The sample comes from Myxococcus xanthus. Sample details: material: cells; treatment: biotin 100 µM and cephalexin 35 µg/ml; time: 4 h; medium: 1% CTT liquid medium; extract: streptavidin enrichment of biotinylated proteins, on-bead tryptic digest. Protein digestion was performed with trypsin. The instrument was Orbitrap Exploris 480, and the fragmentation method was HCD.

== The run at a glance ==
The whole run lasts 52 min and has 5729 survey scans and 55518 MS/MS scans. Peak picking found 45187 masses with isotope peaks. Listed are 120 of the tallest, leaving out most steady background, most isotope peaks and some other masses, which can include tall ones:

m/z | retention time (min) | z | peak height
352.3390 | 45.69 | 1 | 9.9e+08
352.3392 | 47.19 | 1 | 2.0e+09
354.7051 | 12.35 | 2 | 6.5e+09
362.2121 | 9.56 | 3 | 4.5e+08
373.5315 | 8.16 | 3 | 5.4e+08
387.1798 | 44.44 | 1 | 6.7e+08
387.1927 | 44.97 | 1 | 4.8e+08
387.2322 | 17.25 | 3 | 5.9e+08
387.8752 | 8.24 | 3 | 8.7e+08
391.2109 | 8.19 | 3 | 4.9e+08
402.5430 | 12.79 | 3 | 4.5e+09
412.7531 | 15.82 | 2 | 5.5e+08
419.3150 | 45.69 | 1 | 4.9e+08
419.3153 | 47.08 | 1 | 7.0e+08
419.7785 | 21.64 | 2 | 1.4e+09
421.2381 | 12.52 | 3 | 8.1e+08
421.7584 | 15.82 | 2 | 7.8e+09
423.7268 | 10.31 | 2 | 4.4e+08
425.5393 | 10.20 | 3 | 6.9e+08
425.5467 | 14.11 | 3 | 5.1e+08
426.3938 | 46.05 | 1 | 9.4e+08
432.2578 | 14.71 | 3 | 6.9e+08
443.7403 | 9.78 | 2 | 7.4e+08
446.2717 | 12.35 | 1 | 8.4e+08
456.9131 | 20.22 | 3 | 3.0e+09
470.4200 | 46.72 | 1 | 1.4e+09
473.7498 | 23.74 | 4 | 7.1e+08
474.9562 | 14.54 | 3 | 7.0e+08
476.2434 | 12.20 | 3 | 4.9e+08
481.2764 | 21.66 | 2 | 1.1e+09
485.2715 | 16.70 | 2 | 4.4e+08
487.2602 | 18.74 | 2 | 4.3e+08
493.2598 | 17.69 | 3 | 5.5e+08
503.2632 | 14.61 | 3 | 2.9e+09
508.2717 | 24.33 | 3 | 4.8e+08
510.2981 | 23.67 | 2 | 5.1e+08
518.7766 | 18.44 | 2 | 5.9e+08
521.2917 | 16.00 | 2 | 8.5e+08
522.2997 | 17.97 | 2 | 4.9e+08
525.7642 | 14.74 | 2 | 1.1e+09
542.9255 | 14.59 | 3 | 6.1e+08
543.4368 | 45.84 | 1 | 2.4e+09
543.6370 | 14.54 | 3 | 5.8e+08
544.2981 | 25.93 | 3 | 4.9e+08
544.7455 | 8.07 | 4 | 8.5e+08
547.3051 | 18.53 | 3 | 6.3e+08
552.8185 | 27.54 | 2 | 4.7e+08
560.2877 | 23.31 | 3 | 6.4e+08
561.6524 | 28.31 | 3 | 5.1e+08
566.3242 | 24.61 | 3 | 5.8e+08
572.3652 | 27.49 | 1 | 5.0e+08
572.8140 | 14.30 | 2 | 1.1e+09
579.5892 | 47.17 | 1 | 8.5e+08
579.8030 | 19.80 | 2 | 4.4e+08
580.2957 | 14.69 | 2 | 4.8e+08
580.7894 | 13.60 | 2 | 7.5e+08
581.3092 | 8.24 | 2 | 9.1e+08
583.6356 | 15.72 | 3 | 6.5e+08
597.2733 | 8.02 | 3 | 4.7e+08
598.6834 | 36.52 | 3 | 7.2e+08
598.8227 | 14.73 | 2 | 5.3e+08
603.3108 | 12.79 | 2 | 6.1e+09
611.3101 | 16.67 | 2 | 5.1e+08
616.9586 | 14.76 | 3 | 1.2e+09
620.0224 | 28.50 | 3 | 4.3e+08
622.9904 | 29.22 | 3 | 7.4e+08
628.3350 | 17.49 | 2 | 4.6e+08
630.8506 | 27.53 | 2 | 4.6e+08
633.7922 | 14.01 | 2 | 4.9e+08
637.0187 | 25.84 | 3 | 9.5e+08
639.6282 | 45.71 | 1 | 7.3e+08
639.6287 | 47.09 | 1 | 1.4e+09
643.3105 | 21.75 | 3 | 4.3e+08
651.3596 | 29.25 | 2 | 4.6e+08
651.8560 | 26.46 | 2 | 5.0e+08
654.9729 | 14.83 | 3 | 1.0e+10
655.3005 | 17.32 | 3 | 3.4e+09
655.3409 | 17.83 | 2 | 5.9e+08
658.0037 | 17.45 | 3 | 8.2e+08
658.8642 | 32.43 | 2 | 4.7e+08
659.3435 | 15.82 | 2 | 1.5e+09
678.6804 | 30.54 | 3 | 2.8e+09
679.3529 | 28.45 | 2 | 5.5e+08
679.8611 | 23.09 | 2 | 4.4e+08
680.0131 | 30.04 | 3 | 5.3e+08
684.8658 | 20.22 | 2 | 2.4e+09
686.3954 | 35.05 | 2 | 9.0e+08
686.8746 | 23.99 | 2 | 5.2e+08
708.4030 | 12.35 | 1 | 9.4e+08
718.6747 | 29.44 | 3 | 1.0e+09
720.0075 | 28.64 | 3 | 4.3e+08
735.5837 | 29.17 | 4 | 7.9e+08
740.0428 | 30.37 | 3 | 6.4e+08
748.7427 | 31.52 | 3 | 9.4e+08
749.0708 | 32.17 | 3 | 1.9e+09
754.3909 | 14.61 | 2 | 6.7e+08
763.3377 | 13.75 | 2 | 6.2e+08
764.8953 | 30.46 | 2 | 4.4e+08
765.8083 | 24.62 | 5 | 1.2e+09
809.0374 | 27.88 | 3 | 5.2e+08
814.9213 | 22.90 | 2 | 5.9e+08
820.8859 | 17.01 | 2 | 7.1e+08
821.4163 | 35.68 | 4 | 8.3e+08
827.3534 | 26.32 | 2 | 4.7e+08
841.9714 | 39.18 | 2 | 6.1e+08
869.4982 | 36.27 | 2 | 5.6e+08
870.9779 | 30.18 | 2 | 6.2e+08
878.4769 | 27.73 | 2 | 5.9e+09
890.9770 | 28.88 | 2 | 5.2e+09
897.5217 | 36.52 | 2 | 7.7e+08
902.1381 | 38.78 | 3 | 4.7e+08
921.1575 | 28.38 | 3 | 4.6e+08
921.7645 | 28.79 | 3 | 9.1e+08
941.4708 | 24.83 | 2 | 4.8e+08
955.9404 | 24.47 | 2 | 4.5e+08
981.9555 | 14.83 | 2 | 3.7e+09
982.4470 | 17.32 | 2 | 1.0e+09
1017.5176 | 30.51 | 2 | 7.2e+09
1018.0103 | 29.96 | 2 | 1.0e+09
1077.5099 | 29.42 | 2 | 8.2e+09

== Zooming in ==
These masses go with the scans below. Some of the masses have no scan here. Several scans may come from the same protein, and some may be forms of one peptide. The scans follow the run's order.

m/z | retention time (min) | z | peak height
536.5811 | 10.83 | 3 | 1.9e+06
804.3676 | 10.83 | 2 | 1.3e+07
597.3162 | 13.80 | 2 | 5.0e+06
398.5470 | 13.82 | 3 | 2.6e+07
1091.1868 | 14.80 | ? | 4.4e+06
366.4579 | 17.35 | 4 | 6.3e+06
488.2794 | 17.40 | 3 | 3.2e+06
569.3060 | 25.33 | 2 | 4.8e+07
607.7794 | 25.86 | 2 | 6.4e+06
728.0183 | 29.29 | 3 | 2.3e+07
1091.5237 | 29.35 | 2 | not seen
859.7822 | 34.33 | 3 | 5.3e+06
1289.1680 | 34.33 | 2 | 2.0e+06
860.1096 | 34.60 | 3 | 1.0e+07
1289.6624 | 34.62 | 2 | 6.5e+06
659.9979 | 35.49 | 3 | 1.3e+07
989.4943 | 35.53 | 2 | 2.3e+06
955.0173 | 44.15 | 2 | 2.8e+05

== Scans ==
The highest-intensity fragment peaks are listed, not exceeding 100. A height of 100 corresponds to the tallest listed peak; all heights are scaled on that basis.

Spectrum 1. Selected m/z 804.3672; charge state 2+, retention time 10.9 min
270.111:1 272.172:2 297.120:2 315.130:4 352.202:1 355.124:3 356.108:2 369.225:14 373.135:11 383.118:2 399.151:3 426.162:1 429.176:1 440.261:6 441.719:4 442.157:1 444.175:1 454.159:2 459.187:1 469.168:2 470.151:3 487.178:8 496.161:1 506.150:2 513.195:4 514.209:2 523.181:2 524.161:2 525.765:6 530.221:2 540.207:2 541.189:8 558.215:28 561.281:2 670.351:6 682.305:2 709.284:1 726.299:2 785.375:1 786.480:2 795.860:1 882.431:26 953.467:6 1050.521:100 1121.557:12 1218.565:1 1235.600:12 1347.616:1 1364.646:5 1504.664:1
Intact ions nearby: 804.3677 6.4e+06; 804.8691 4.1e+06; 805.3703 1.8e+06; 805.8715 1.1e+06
Assignments:
| m/z | ion |
|---|---|
| 272.172 | y2 +PR |
| 369.225 | y3 +P |
| 440.261 | y4 +A |
| 670.351 | y6 +TE |
| 785.375 | y7 +D |
| 882.431 | y8 +P |
| 441.719 | y8^2+ |
| 953.467 | y9 +A |
| 1050.521 | y10 +P |
| 525.765 | y10^2+ |
| 1121.557 | y11 +A |
| 561.281 | y11^2+ |
| 1235.600 | y12 +N |
| 1364.646 | y13 +E |
| 373.135 | b3 +NEE |
| 487.178 | b4 +N |
| 558.215 | b5 +A |
| 726.299 | b7 +PA |
| 352.202 | y3-17 |
| 1218.565 | y12-17 |
| 1347.616 | y13-17 |
| 355.124 | b3-18 |
| 356.108 | b3-17 |
| 469.168 | b4-18 |
| 470.151 | b4-17 |
| 540.207 | b5-18 |
| 541.189 | b5-17 |
| 709.284 | b7-17 |
| 459.187 | a4 |
| 530.221 | a5 |
| 795.860 | precursor-17^2+ |
| 297.120 | internal ENA-18 |
| 315.130 | internal ENA |
| 444.175 | internal EENA |
Top candidate: NEENAPAPDTEAPPR
Match confidence: 0.99
Source protein: Uncharacterized protein (MXAN_6198, Q1CZ44)

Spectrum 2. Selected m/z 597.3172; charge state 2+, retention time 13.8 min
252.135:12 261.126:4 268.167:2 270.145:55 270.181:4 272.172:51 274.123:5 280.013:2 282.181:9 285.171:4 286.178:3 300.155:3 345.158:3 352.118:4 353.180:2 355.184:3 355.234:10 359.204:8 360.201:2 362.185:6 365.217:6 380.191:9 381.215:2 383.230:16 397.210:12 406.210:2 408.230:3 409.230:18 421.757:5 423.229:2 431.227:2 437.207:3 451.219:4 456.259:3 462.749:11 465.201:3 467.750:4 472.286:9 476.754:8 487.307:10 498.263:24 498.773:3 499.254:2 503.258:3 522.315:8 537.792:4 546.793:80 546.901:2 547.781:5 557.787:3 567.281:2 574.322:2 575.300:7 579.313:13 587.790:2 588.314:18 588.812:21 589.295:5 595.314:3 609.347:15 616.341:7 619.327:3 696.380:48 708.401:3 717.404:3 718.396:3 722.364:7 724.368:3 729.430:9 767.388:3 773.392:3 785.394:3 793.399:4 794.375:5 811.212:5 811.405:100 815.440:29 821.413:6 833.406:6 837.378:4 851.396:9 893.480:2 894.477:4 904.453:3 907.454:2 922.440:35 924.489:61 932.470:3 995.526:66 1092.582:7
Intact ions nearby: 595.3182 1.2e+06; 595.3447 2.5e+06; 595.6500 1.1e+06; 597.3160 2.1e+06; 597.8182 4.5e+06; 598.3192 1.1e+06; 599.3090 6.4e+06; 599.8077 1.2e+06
Assignments:
| m/z | ion |
|---|---|
| 272.172 | y2 +PR |
| 409.230 | y3 +H |
| 522.315 | y4 +L |
| 609.347 | y5 +S |
| 696.380 | y6 +S |
| 811.405 | y7 +D |
| 406.210 | y7^2+ |
| 924.489 | y8 +L |
| 462.749 | y8^2+ |
| 995.526 | y9 +A |
| 1092.582 | y10 +P |
| 546.793 | y10^2+ |
| 270.145 | b3 +TPA |
| 383.230 | b4 +L |
| 793.399 | y7-18 |
| 794.375 | y7-17 |
| 537.792 | y10-18^2+ |
| 252.135 | b3-18 |
| 365.217 | b4-18 |
| 567.281 | b6-18 |
| 767.388 | b8-18 |
| 904.453 | b9-18 |
| 355.234 | a4 |
| 588.314 | precursor-18^2+ |
| 282.181 | internal PAL |
| 300.155 | internal ALD |
| 397.210 | internal PALD |
| 588.812 | precursor-18^2+ isotope |
Top candidate: TPALDSSLHPR
Match confidence: 0.99
Source protein: Uncharacterized protein (MXAN_6198, Q1CZ44)

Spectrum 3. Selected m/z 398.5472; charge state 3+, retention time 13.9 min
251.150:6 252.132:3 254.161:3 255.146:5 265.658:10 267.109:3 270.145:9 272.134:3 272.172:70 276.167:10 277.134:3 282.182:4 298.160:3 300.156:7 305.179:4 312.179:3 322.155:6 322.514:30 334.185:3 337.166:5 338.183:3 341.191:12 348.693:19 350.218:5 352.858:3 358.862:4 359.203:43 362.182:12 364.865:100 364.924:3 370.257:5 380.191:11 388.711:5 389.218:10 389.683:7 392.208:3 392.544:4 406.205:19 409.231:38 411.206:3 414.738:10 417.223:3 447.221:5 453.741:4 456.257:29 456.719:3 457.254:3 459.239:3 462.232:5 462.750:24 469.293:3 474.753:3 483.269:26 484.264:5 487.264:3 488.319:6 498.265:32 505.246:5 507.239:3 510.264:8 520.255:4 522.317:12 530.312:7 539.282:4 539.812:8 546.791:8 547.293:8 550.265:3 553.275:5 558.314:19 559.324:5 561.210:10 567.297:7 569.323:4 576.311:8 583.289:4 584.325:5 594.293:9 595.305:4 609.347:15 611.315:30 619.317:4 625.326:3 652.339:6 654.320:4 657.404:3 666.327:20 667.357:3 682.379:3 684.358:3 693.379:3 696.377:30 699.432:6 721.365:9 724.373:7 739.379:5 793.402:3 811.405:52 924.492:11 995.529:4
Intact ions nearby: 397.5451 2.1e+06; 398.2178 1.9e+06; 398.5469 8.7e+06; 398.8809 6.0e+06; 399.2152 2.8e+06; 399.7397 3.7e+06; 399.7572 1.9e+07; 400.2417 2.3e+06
Same neutral mass as scan 2, at another charge and at about the same time. The peaks in common include that scan's y5, y6, y7, y7^2+, y8, y8^2+, y9 and y10^2+.
Assignments:
| m/z | ion |
|---|---|
| 272.172 | y2 +PR |
| 409.231 | y3 +H |
| 522.317 | y4 +L |
| 609.347 | y5 +S |
| 305.179 | y5^2+ |
| 696.377 | y6 +S |
| 348.693 | y6^2+ |
| 811.405 | y7 +D |
| 406.205 | y7^2+ |
| 924.492 | y8 +L |
| 462.750 | y8^2+ |
| 995.529 | y9 +A |
| 546.791 | y10^2+ +P |
| 364.865 | y10^3+ |
| 270.145 | b3 +TPA |
| 510.264 | b10^2+ |
| 254.161 | y2-18 |
| 255.146 | y2-17 |
| 392.208 | y3-17 |
| 793.402 | y7-18 |
| 453.741 | y8-18^2+ |
| 252.132 | b3-18 |
| 392.544 | precursor-18^3+ |
| 282.182 | internal PAL |
| 300.156 | internal ALD |
| 338.183 | internal SLH |
| 547.293 | y10^2+ isotope |
Top candidate: TPALDSSLHPR
Match confidence: 0.99
Source protein: Uncharacterized protein (MXAN_6198, Q1CZ44)

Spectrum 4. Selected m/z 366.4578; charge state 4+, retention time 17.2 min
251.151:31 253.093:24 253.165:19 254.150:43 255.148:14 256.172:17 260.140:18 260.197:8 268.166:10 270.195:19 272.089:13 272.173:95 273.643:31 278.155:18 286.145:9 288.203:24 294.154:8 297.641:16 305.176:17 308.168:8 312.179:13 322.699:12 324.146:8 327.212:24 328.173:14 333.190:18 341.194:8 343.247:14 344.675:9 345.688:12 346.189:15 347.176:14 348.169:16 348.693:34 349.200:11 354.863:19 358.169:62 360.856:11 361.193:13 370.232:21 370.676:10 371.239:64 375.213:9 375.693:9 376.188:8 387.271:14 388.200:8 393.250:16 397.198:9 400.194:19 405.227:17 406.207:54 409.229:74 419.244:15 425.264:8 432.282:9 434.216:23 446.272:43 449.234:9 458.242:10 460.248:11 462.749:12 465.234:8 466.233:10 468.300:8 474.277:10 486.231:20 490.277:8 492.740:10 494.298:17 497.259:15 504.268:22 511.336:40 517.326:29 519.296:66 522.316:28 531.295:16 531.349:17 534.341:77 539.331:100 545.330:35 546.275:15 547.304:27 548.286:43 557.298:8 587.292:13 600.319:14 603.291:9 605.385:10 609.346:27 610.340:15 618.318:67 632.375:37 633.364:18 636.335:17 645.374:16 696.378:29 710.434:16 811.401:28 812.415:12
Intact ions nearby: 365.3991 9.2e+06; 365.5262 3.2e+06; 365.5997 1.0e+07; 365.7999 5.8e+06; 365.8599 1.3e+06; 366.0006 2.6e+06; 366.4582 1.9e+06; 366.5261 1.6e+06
Relative to scan 2, this peptide measures about 269.18 Da heavier. Recurring here: that scan's y2, y3, y4, y5, y6, y7, y7^2+ and y8^2+. Shifted by that mass: that scan's b3 to 539.331 (b5 here).
Assignments:
| m/z | ion |
|---|---|
| 272.173 | y2 +PR |
| 409.229 | y3 +H |
| 522.316 | y4 +L |
| 609.346 | y5 +S |
| 305.176 | y5^2+ |
| 696.378 | y6 +S |
| 348.693 | y6^2+ |
| 811.401 | y7 +D |
| 406.207 | y7^2+ |
| 462.749 | y8^2+ +L |
| 270.195 | b2 +LR |
| 371.239 | b3 +T |
| 468.300 | b4 +P |
| 539.331 | b5 +A |
| 255.148 | y2-17 |
| 397.198 | y7-18^2+ |
| 253.165 | b2-17 |
| 375.213 | b7-18^2+ |
| 636.335 | b12-17^2+ |
| 343.247 | a3 |
| 511.336 | a5 |
Top candidate: LRTPALDSSLHPR
Match confidence: 0.99
Source protein: Uncharacterized protein (MXAN_6198, Q1CZ44)

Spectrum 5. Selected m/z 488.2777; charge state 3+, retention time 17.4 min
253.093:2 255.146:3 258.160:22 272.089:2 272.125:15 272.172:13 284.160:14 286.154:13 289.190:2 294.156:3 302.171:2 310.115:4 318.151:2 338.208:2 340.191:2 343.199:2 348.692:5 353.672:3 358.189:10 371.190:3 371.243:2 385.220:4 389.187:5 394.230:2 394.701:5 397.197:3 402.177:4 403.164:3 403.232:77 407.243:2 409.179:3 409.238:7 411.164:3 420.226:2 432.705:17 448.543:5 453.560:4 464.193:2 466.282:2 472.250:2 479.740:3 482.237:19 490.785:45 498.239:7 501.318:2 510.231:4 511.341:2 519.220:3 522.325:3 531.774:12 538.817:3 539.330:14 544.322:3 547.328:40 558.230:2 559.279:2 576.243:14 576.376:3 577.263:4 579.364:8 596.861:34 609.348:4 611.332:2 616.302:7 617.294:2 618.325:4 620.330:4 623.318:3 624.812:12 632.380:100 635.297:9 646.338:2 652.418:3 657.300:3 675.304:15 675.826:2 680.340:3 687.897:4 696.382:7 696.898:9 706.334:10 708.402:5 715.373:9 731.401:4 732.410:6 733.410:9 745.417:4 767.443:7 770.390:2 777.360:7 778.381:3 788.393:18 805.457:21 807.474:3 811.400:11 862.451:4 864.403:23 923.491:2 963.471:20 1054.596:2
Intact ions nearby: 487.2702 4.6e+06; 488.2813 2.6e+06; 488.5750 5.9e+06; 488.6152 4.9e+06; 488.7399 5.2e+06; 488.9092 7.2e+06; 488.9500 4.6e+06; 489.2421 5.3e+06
Same neutral mass as scan 4, at another charge and at about the same time. Shared peaks include scan 4's b3, b5, y2, y3, y5, y6, y6^2+ and y7.
Assignments:
| m/z | ion |
|---|---|
| 272.172 | y2 +PR |
| 409.238 | y3 +H |
| 609.348 | y5 +SL |
| 696.382 | y6 +S |
| 348.692 | y6^2+ |
| 811.400 | y7 +D |
| 371.243 | b3 +LRT |
| 539.330 | b5 +PA |
| 652.418 | b6 +L |
| 767.443 | b7 +D |
| 1054.596 | b10 +SSL |
| 255.146 | y2-17 |
| 397.197 | y7-18^2+ |
| 923.491 | b9-18 |
Top candidate: LRTPALDSSLHPR
Match confidence: 0.75
Lower-ranked matches: another sequence or form (confidence 0.25)
Source protein: Uncharacterized protein (MXAN_6198, Q1CZ44), if the peptide is right

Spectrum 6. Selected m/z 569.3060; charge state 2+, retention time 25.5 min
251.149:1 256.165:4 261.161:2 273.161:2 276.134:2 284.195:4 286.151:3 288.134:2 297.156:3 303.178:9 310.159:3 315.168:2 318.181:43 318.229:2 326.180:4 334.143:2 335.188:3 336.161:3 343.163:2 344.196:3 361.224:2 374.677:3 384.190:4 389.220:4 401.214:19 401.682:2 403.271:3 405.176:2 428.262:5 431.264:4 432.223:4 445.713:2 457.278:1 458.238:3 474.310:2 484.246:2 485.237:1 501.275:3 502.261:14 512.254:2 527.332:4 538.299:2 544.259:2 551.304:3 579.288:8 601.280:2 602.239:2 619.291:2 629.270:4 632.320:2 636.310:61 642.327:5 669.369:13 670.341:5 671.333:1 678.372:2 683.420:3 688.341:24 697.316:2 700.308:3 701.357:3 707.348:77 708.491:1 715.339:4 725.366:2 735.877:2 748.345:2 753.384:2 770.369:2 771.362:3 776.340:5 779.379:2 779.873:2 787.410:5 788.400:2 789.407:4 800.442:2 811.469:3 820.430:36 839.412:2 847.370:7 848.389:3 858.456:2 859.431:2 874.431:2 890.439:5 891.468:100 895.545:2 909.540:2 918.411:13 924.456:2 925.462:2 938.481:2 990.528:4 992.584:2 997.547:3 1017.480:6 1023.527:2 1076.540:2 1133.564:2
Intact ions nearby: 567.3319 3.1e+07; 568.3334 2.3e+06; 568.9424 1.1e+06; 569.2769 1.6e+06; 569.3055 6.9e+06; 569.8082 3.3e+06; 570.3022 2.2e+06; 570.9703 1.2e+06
Assignments:
| m/z | ion |
|---|---|
| 303.178 | y3 +AGR |
| 432.223 | y4 +E |
| 579.288 | y5 +F |
| 636.310 | y6 +G |
| 707.348 | y7 +A |
| 820.430 | y8 +L |
| 891.468 | y9 +A |
| 990.528 | y10 +V |
| 318.181 | b3 +FVA |
| 431.264 | b4 +L |
| 286.151 | y3-17 |
| 403.271 | a4 |
| 256.165 | internal ALA |
| 276.134 | internal AGF |
| 284.195 | internal VAL |
| 334.143 | internal GFE |
| 389.220 | internal LAGF |
| 405.176 | internal AGFE |
Top candidate: FVALAGFEAGR
Match confidence: 0.99
Source protein: Uncharacterized protein (MXAN_6198, Q1CZ44)
Likely also present: EAAGDSAIPLIPATGAPR, charge 3, m/z 569.64; its peaks: y5 501.275, b7 602.239, y7 669.369, b10 925.462, y10 992.584

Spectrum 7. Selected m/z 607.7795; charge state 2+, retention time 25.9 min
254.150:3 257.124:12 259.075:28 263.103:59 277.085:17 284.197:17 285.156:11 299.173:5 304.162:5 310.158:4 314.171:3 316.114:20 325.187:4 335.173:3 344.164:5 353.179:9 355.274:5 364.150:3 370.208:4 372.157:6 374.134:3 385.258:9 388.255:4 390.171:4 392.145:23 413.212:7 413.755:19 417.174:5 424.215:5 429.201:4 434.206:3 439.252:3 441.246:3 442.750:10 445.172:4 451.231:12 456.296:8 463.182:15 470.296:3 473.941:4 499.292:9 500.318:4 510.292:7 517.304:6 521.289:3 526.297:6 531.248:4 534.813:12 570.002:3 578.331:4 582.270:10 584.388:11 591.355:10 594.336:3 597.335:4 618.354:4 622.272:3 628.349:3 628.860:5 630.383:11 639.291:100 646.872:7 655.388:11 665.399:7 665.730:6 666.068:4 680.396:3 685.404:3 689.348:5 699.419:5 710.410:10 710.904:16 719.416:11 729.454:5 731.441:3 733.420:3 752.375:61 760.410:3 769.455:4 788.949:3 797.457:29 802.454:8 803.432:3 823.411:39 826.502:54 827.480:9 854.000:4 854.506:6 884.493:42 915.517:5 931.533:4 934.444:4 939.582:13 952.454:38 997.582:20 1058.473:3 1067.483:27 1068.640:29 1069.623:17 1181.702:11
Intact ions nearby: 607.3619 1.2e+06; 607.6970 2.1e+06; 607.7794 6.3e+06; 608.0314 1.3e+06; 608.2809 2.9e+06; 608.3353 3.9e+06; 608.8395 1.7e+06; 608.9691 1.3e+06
Assignments:
| m/z | ion |
|---|---|
| 304.162 | y2 +ER |
| 451.231 | y3 +F |
| 582.270 | y4 +M |
| 639.291 | y5 +G |
| 752.375 | y6 +L |
| 823.411 | y7 +A |
| 952.454 | y8 +E |
| 1067.483 | y9 +D |
| 263.103 | b2 +FD |
| 392.145 | b3 +E |
| 463.182 | b4 +A |
| 434.206 | y3-17 |
| 934.444 | y8-18 |
| 374.134 | b3-18 |
| 445.172 | b4-18 |
| 364.150 | a3 |
| 314.171 | internal EAL |
| 316.114 | internal DEA |
| 429.201 | internal DEAL |
Top candidate: FDEALGMFER
Match confidence: 0.99
Source protein: Uncharacterized protein (MXAN_6198, Q1CZ44)
Likely also present: ILGVQQIAIGGADKAPLR, charge 3, m/z 607.36; its peaks: b3 284.197, y3 385.258, y4 456.296, y5 584.388, y6 699.419, y9 884.493, y10 997.582, y12 1181.702

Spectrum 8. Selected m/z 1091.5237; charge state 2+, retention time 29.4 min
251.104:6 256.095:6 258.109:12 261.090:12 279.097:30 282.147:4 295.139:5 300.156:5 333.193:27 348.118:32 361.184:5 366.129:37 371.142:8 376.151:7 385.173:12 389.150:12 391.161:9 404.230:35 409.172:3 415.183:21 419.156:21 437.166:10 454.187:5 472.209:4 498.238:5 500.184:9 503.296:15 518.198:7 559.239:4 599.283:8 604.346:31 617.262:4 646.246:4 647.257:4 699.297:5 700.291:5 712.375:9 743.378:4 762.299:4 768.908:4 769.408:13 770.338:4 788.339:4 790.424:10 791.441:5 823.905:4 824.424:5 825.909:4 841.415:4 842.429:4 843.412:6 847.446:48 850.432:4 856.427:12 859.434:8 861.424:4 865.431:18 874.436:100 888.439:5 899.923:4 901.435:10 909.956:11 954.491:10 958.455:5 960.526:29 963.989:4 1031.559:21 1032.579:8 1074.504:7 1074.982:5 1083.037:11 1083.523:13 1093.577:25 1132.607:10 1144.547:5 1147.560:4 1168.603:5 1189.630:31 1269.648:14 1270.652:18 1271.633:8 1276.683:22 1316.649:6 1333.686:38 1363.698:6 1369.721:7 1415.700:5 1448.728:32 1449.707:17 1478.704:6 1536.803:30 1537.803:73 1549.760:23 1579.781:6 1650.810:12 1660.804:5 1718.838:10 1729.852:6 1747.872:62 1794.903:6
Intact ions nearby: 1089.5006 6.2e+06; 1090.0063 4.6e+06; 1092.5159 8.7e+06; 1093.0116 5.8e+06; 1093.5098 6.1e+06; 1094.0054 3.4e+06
Assignments:
| m/z | ion |
|---|---|
| 361.184 | y3 +DAR |
| 498.238 | y4 +H |
| 599.283 | y5 +T |
| 712.375 | y6 +L |
| 841.415 | y7 +E |
| 954.491 | y8 +L |
| 1168.603 | y10 +DV |
| 1269.648 | y11 +T |
| 1536.803 | y14 +PAV |
| 768.908 | y14^2+ |
| 258.109 | b2 +EQ |
| 389.150 | b3 +M |
| 518.198 | b4 +E |
| 646.246 | b5 +Q |
| 824.424 | y15-17^2+ |
| 888.439 | y16-18^2+ |
| 371.142 | b3-18 |
| 500.184 | b4-18 |
| 1270.652 | y11 isotope |
Top candidate: EQMEQPAVTDVLELTHDAR
Match confidence: 0.90
Source protein: Uncharacterized protein (MXAN_6198, Q1CZ44)

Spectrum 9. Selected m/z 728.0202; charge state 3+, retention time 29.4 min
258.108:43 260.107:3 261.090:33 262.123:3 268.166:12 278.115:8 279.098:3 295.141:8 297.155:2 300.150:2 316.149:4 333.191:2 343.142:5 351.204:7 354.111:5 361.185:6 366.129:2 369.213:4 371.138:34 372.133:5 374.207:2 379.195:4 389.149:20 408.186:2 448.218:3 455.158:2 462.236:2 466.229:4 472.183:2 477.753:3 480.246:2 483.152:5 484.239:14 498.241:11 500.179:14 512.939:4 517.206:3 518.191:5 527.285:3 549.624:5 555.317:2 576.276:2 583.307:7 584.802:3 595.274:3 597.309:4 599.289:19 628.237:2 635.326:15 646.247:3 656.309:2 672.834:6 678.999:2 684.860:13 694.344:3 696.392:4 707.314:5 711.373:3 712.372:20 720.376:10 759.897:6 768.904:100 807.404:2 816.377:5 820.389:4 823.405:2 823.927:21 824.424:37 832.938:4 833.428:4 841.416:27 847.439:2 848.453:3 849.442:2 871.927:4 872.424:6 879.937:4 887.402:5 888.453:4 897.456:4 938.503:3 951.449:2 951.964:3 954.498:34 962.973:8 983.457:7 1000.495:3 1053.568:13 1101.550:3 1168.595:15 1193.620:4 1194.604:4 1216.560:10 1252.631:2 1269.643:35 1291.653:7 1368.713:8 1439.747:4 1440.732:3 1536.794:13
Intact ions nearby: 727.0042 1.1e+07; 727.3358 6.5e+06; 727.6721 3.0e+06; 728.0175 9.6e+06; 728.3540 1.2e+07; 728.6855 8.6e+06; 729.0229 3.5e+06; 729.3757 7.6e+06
The same neutral mass as scan 8, in a different charge state and at about the same time. The peaks in common include scan 8's y5, y6, y7, y8, y10, y11, y14 and y14^2+.
Assignments:
| m/z | ion |
|---|---|
| 361.185 | y3 +DAR |
| 498.241 | y4 +H |
| 599.289 | y5 +T |
| 300.150 | y5^2+ |
| 712.372 | y6 +L |
| 841.416 | y7 +E |
| 954.498 | y8 +L |
| 477.753 | y8^2+ |
| 1053.568 | y9 +V |
| 527.285 | y9^2+ |
| 1168.595 | y10 +D |
| 584.802 | y10^2+ |
| 1269.643 | y11 +T |
| 635.326 | y11^2+ |
| 1368.713 | y12 +V |
| 684.860 | y12^2+ |
| 1439.747 | y13 +A |
| 720.376 | y13^2+ |
| 1536.794 | y14 +P |
| 768.904 | y14^2+ |
| 832.938 | y15^2+ +Q |
| 897.456 | y16^2+ +E |
| 962.973 | y17^2+ +M |
| 258.108 | b2 +EQ |
| 389.149 | b3 +M |
| 518.191 | b4 +E |
| 646.247 | b5 +Q |
| 823.405 | y7-18 |
| 711.373 | y13-18^2+ |
| 759.897 | y14-18^2+ |
| 823.927 | y15-18^2+ |
| 824.424 | y15-17^2+ |
| 888.453 | y16-18^2+ |
| 371.138 | b3-18 |
| 500.179 | b4-18 |
| 628.237 | b5-18 |
| 260.107 | internal QM |
| 261.090 | internal ME |
| 268.166 | internal PAV |
| 297.155 | internal QPA |
| 316.149 | internal VTD |
| 369.213 | internal PAVT |
| 484.239 | internal PAVTD |
| 517.206 | internal QMEQ |
| 583.307 | internal PAVTDV |
Top candidate: EQMEQPAVTDVLELTHDAR
Match confidence: 0.99
Source protein: Uncharacterized protein (MXAN_6198, Q1CZ44)

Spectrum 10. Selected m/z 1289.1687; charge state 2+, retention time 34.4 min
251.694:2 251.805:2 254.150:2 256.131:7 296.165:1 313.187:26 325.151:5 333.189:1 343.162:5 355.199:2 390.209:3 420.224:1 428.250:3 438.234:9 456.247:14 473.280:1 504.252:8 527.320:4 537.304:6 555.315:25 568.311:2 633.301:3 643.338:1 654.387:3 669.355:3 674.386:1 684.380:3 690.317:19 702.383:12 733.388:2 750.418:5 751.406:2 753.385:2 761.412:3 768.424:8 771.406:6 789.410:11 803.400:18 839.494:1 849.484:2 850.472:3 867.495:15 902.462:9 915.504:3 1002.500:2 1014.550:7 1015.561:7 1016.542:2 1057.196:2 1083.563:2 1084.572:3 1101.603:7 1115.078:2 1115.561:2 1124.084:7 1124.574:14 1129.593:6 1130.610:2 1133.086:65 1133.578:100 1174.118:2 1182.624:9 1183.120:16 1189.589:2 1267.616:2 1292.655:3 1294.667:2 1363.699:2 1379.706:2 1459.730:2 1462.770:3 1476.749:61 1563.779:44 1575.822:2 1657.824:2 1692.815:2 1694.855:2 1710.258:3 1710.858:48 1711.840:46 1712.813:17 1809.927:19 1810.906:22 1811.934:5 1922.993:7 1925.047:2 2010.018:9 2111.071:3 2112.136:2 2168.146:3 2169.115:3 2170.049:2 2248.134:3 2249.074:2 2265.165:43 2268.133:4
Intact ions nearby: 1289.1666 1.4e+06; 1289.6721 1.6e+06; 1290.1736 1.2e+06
Assignments:
| m/z | ion |
|---|---|
| 333.189 | y3 +TGR |
| 390.209 | y4 +G |
| 504.252 | y5 +N |
| 633.301 | y6 +E |
| 690.317 | y7 +G |
| 803.400 | y8 +L |
| 902.462 | y9 +V |
| 1015.561 | y10 +L |
| 1129.593 | y11 +N |
| 1292.655 | y12 +Y |
| 1379.706 | y13 +S |
| 1476.749 | y14 +P |
| 1563.779 | y15 +S |
| 1710.858 | y16 +F |
| 1809.927 | y17 +V |
| 1922.993 | y18 +L |
| 2010.018 | y19 +S |
| 2111.071 | y20 +T |
| 1084.572 | y21^2+ +G |
| 2265.165 | y22 +P |
| 1133.086 | y22^2+ |
| 1182.624 | y23^2+ +V |
| 313.187 | b3 +NVV |
| 568.311 | b6 +PGT |
| 768.424 | b8 +SL |
| 867.495 | b9 +V |
| 1014.550 | b10 +F |
| 1101.603 | b11 +S |
| 1459.730 | y14-17 |
| 1692.815 | y16-18 |
| 2248.134 | y22-17 |
| 1124.084 | y22-18^2+ |
| 1124.574 | y22-17^2+ |
| 1174.118 | y23-17^2+ |
| 296.165 | b3-17 |
| 750.418 | b8-18 |
| 751.406 | b8-17 |
| 849.484 | b9-18 |
| 850.472 | b9-17 |
| 1083.563 | b11-18 |
| 254.150 | internal VPG |
| 256.131 | internal PGT |
| 343.162 | internal PGTS |
| 355.199 | internal VPGT |
| 456.247 | internal PGTSL |
| 555.315 | internal PGTSLV |
| 1133.578 | y22^2+ isotope |
| 1183.120 | y23^2+ isotope |
Top candidate: NVVPGTSLVFSPSYNLVLGENGTGR
Match confidence: 0.99
Source protein: Uncharacterized protein (MXAN_6198, Q1CZ44)

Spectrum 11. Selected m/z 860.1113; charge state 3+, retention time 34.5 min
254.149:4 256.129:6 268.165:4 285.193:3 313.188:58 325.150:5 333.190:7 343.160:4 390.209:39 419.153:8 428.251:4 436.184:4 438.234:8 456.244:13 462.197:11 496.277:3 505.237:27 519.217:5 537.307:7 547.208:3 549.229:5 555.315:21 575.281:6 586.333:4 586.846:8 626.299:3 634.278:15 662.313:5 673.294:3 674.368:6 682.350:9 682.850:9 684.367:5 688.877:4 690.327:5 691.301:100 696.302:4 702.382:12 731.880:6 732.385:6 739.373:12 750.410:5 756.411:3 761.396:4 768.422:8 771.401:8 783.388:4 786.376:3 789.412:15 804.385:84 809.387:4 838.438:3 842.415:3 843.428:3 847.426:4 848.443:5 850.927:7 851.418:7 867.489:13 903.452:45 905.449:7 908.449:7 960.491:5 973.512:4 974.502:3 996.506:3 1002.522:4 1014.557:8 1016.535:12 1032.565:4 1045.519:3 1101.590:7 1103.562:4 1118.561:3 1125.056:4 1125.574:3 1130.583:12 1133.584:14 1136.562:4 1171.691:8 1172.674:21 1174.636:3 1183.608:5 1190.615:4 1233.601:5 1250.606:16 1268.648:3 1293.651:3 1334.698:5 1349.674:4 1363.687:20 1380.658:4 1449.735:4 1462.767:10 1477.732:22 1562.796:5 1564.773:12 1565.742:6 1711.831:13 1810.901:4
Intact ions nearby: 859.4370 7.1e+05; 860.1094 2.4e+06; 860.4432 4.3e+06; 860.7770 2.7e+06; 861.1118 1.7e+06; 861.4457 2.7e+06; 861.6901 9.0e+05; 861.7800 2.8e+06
Compared with scan 10, this peptide measures about 0.99 Da heavier. Shared peaks include scan 10's b3, b8, b9, b10, b11, y3 and y4. Shifted by that mass: that scan's y5 to 505.237, y6 to 634.278, y7 to 691.301, y8 to 804.385, y9 to 903.452.
Assignments:
| m/z | ion |
|---|---|
| 333.190 | y3 +TGR |
| 390.209 | y4 +G |
| 505.237 | y5 +N(deam) |
| 634.278 | y6 +E |
| 691.301 | y7 +G |
| 804.385 | y8 +L |
| 903.452 | y9 +V |
| 1016.535 | y10 +L |
| 1130.583 | y11 +N |
| 1293.651 | y12 +Y |
| 1380.658 | y13 +S |
| 1477.732 | y14 +P |
| 739.373 | y14^2+ |
| 1564.773 | y15 +S |
| 1711.831 | y16 +F |
| 1810.901 | y17 +V |
| 1133.584 | y22^2+ |
| 313.188 | b3 +NVV |
| 768.422 | b8 |
| 867.489 | b9 +V |
| 1014.557 | b10 +F |
| 1101.590 | b11 +S |
| 1562.796 | b15 |
| 673.294 | y7-18 |
| 786.376 | y8-18 |
| 847.426 | y16-18^2+ |
| 1125.056 | y22-17^2+ |
| 750.410 | b8-18 |
| 1268.648 | b13-17 |
| 285.193 | a3 |
| 254.149 | internal VPG |
| 256.129 | internal PGT |
| 343.160 | internal PGTS |
| 456.244 | internal PGTSL |
| 462.197 | internal PSYN |
| 555.315 | internal PGTSLV |
| 575.281 | internal PSYNL |
Top candidate: NVVPGTSLVFSPSYNLVLGEN(deam)GTGR
Match confidence: 0.99
Source protein: Uncharacterized protein (MXAN_6198, Q1CZ44)

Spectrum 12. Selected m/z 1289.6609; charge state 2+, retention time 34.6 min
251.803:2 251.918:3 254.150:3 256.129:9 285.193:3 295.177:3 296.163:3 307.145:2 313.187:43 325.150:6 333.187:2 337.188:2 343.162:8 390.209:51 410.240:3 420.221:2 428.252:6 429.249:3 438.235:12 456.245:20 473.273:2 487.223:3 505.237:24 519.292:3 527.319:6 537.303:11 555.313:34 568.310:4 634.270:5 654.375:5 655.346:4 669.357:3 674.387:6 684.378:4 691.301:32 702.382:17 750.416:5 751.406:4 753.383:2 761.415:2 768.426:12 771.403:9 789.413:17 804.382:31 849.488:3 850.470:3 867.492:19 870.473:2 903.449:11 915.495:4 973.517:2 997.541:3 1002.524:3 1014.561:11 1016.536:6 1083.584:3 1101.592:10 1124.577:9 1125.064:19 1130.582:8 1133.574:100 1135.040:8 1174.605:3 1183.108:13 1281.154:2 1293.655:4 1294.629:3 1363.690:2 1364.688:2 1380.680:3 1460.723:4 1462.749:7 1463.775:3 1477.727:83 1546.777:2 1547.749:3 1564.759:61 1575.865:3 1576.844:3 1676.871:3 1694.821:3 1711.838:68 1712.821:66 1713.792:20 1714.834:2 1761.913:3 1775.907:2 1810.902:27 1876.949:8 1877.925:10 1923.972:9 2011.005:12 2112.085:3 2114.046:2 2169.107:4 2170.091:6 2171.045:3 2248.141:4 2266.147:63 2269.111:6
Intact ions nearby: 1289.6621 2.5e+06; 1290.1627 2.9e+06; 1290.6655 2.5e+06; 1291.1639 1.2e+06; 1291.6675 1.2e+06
The same neutral mass as scan 11, at another charge and at about the same time. Recurring here: that scan's y11, y12, y13, y14, y15, y16, y17 and y22^2+.
Assignments:
| m/z | ion |
|---|---|
| 333.187 | y3 +TGR |
| 390.209 | y4 +G |
| 505.237 | y5 +N(deam) |
| 634.270 | y6 +E |
| 691.301 | y7 +G |
| 804.382 | y8 +L |
| 903.449 | y9 +V |
| 1016.536 | y10 +L |
| 1130.582 | y11 +N |
| 1293.655 | y12 +Y |
| 1380.680 | y13 +S |
| 1477.727 | y14 +P |
| 1564.759 | y15 +S |
| 1711.838 | y16 +F |
| 1810.902 | y17 +V |
| 1923.972 | y18 +L |
| 2011.005 | y19 +S |
| 2112.085 | y20 +T |
| 2169.107 | y21 +G |
| 2266.147 | y22 +P |
| 1133.574 | y22^2+ |
| 1183.108 | y23^2+ +V |
| 313.187 | b3 +NVV |
| 410.240 | b4 +P |
| 568.310 | b6 +GT |
| 655.346 | b7 +S |
| 768.426 | b8 +L |
| 867.492 | b9 +V |
| 1014.561 | b10 +F |
| 1101.592 | b11 +S |
| 487.223 | y5-18 |
| 1460.723 | y14-17 |
| 1547.749 | y15-17 |
| 1694.821 | y16-17 |
| 2248.141 | y22-18 |
| 1124.577 | y22-18^2+ |
| 1125.064 | y22-17^2+ |
| 1174.605 | y23-17^2+ |
| 295.177 | b3-18 |
| 296.163 | b3-17 |
| 750.416 | b8-18 |
| 751.406 | b8-17 |
| 849.488 | b9-18 |
| 850.470 | b9-17 |
| 997.541 | b10-17 |
| 1083.584 | b11-18 |
| 285.193 | a3 |
| 1281.154 | precursor-17^2+ |
| 254.150 | internal VPG |
| 256.129 | internal PGT |
| 343.162 | internal PGTS |
| 456.245 | internal PGTSL |
| 555.313 | internal PGTSLV |
Top candidate: NVVPGTSLVFSPSYNLVLGEN(deam)GTGR
Match confidence: 0.99
Source protein: Uncharacterized protein (MXAN_6198, Q1CZ44)

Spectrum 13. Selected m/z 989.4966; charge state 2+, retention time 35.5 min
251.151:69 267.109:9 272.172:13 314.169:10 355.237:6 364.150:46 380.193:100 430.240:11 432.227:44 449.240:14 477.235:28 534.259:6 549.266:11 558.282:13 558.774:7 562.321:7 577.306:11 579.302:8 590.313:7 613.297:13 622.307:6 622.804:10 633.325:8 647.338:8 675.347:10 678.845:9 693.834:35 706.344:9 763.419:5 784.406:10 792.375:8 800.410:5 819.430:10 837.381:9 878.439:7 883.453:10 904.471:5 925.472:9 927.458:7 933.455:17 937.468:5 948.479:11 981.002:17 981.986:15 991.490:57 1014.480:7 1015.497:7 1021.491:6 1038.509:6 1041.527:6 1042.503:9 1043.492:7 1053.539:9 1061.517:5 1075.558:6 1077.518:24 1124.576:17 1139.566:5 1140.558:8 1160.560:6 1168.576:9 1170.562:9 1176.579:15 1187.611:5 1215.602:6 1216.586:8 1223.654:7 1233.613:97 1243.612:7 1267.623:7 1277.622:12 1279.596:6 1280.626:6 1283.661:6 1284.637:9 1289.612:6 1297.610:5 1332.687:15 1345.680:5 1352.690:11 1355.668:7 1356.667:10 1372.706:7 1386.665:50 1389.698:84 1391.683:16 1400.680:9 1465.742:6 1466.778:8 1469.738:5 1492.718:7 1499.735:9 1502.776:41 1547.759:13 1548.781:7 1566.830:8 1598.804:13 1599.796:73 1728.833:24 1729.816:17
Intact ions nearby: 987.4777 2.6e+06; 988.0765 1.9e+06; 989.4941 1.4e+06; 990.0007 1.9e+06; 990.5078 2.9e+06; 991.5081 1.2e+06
Assignments:
| m/z | ion |
|---|---|
| 432.227 | y4 |
| 579.302 | y5 +F |
| 763.419 | y7 +LA |
| 878.439 | y8 +D |
| 1041.527 | y9 +Y |
| 1170.562 | y10 +E |
| 1598.804 | y14 |
| 251.151 | b2 +IH |
| 380.193 | b3 +E |
| 937.468 | b8 |
| 633.325 | y11-18^2+ |
Top candidate: IHEPFALEYDLAFPGMK
Match confidence: 0.99
Source protein: Uncharacterized protein (MXAN_6198, Q1CZ44)

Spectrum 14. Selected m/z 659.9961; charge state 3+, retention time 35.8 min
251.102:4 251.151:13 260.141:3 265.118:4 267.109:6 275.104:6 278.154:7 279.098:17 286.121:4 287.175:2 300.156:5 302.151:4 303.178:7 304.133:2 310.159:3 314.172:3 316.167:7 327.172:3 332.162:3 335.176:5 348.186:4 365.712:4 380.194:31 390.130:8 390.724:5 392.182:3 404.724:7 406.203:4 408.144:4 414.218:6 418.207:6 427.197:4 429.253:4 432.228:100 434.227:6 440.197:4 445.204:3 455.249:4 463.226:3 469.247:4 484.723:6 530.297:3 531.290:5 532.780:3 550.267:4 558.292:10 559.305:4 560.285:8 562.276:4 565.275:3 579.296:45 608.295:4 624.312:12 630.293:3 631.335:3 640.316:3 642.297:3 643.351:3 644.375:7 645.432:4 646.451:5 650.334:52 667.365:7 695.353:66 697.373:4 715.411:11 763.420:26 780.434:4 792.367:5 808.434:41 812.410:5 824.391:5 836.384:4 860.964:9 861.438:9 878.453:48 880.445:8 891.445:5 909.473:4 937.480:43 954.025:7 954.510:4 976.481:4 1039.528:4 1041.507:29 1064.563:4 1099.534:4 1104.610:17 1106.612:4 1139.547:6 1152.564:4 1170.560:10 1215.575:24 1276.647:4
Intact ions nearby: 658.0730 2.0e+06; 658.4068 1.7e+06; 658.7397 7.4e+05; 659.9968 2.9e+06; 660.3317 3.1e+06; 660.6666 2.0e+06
Same neutral mass as scan 13, at another charge and at about the same time. Shared peaks include that scan's b3, b8, y4, y5, y7, y8, y9 and y10.
Assignments:
| m/z | ion |
|---|---|
| 278.154 | y2 +MK |
| 335.176 | y3 +G |
| 432.228 | y4 +P |
| 579.296 | y5 +F |
| 650.334 | y6 +A |
| 763.420 | y7 +L |
| 878.453 | y8 +D |
| 1041.507 | y9 +Y |
| 1170.560 | y10 +E |
| 251.151 | b2 +IH |
| 380.194 | b3 +E |
| 624.312 | b5 +PF |
| 695.353 | b6 +A |
| 808.434 | b7 +L |
| 404.724 | b7^2+ |
| 937.480 | b8 +E |
| 469.247 | b8^2+ |
| 1215.575 | b10 +YD |
| 608.295 | b10^2+ |
| 260.141 | y2-18 |
| 414.218 | y4-18 |
| 562.276 | y5-17 |
| 251.102 | internal YD-28 |
| 267.109 | internal HE |
| 279.098 | internal YD |
| 286.121 | internal PGM |
| 300.156 | internal DLA |
| 302.151 | internal FPG |
| 314.172 | internal ALE |
| 316.167 | internal PFA |
| 390.130 | internal EYD-18 |
| 392.182 | internal YDL |
| 408.144 | internal EYD |
| 429.253 | internal PFAL |
| 558.292 | internal PFALE |
Top candidate: IHEPFALEYDLAFPGMK
Match confidence: 0.99
Source protein: Uncharacterized protein (MXAN_6198, Q1CZ44)
Likely also present: QATEEAPTSALYAILDGAR, charge 3, m/z 659.67; its peaks: y3 303.178, y4 418.207, y5 531.290, y6 644.375, y7 715.411, b11 1099.534

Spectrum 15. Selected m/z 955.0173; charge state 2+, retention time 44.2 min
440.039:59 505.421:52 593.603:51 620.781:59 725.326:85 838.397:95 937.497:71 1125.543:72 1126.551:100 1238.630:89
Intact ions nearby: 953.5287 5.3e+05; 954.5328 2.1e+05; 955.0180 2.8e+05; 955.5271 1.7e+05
Assignments:
| m/z | ion |
|---|---|
| 725.326 | y7 |
| 838.397 | y8 +L |
| 1125.543 | y11 +STV |
| 1238.630 | y12 +I |
| 1126.551 | y11 isotope |
Top candidate: TTLLELISTVLGSDFSGR
Match confidence: 0.60
Lower-ranked matches: another sequence or form (confidence 0.40)
Source protein: Uncharacterized protein (MXAN_6198, Q1CZ44), if the peptide is right

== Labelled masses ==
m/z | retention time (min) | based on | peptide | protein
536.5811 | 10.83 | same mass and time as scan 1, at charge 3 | NEENAPAPDTEAPPR | Uncharacterized protein (Q1CZ44)
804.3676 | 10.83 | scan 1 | NEENAPAPDTEAPPR | Uncharacterized protein (Q1CZ44)
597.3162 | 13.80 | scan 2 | TPALDSSLHPR | Uncharacterized protein (Q1CZ44)
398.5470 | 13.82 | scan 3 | TPALDSSLHPR | Uncharacterized protein (Q1CZ44)
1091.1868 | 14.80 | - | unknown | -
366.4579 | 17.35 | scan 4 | LRTPALDSSLHPR | Uncharacterized protein (Q1CZ44)
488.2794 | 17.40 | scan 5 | LRTPALDSSLHPR (uncertain) | Uncharacterized protein (Q1CZ44), if the peptide is right
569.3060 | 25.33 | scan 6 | FVALAGFEAGR | Uncharacterized protein (Q1CZ44)
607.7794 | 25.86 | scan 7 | FDEALGMFER | Uncharacterized protein (Q1CZ44)
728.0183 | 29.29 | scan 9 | EQMEQPAVTDVLELTHDAR | Uncharacterized protein (Q1CZ44)
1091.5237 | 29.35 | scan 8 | EQMEQPAVTDVLELTHDAR | Uncharacterized protein (Q1CZ44)
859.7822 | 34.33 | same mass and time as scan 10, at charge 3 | NVVPGTSLVFSPSYNLVLGENGTGR | Uncharacterized protein (Q1CZ44)
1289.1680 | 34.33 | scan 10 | NVVPGTSLVFSPSYNLVLGENGTGR | Uncharacterized protein (Q1CZ44)
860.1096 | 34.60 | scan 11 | NVVPGTSLVFSPSYNLVLGEN(deam)GTGR | Uncharacterized protein (Q1CZ44)
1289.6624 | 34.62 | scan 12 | NVVPGTSLVFSPSYNLVLGEN(deam)GTGR | Uncharacterized protein (Q1CZ44)
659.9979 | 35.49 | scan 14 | IHEPFALEYDLAFPGMK | Uncharacterized protein (Q1CZ44)
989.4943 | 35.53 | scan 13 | IHEPFALEYDLAFPGMK | Uncharacterized protein (Q1CZ44)
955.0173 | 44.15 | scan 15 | TTLLELISTVLGSDFSGR (uncertain) | Uncharacterized protein (Q1CZ44), if the peptide is right

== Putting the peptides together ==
- Scans 1, 2, 3, 4, 6, 7, 8, 9, 10, 11, 12, 13 and 14: 8 peptides of Uncharacterized protein (MXAN_6198, Q1CZ44). These scans cover residues 54-78, 97-113, 120-134, 142-154, 234-243, 276-294 and 302-312 of its 471 residues. Scans 5 and 15 may belong here too.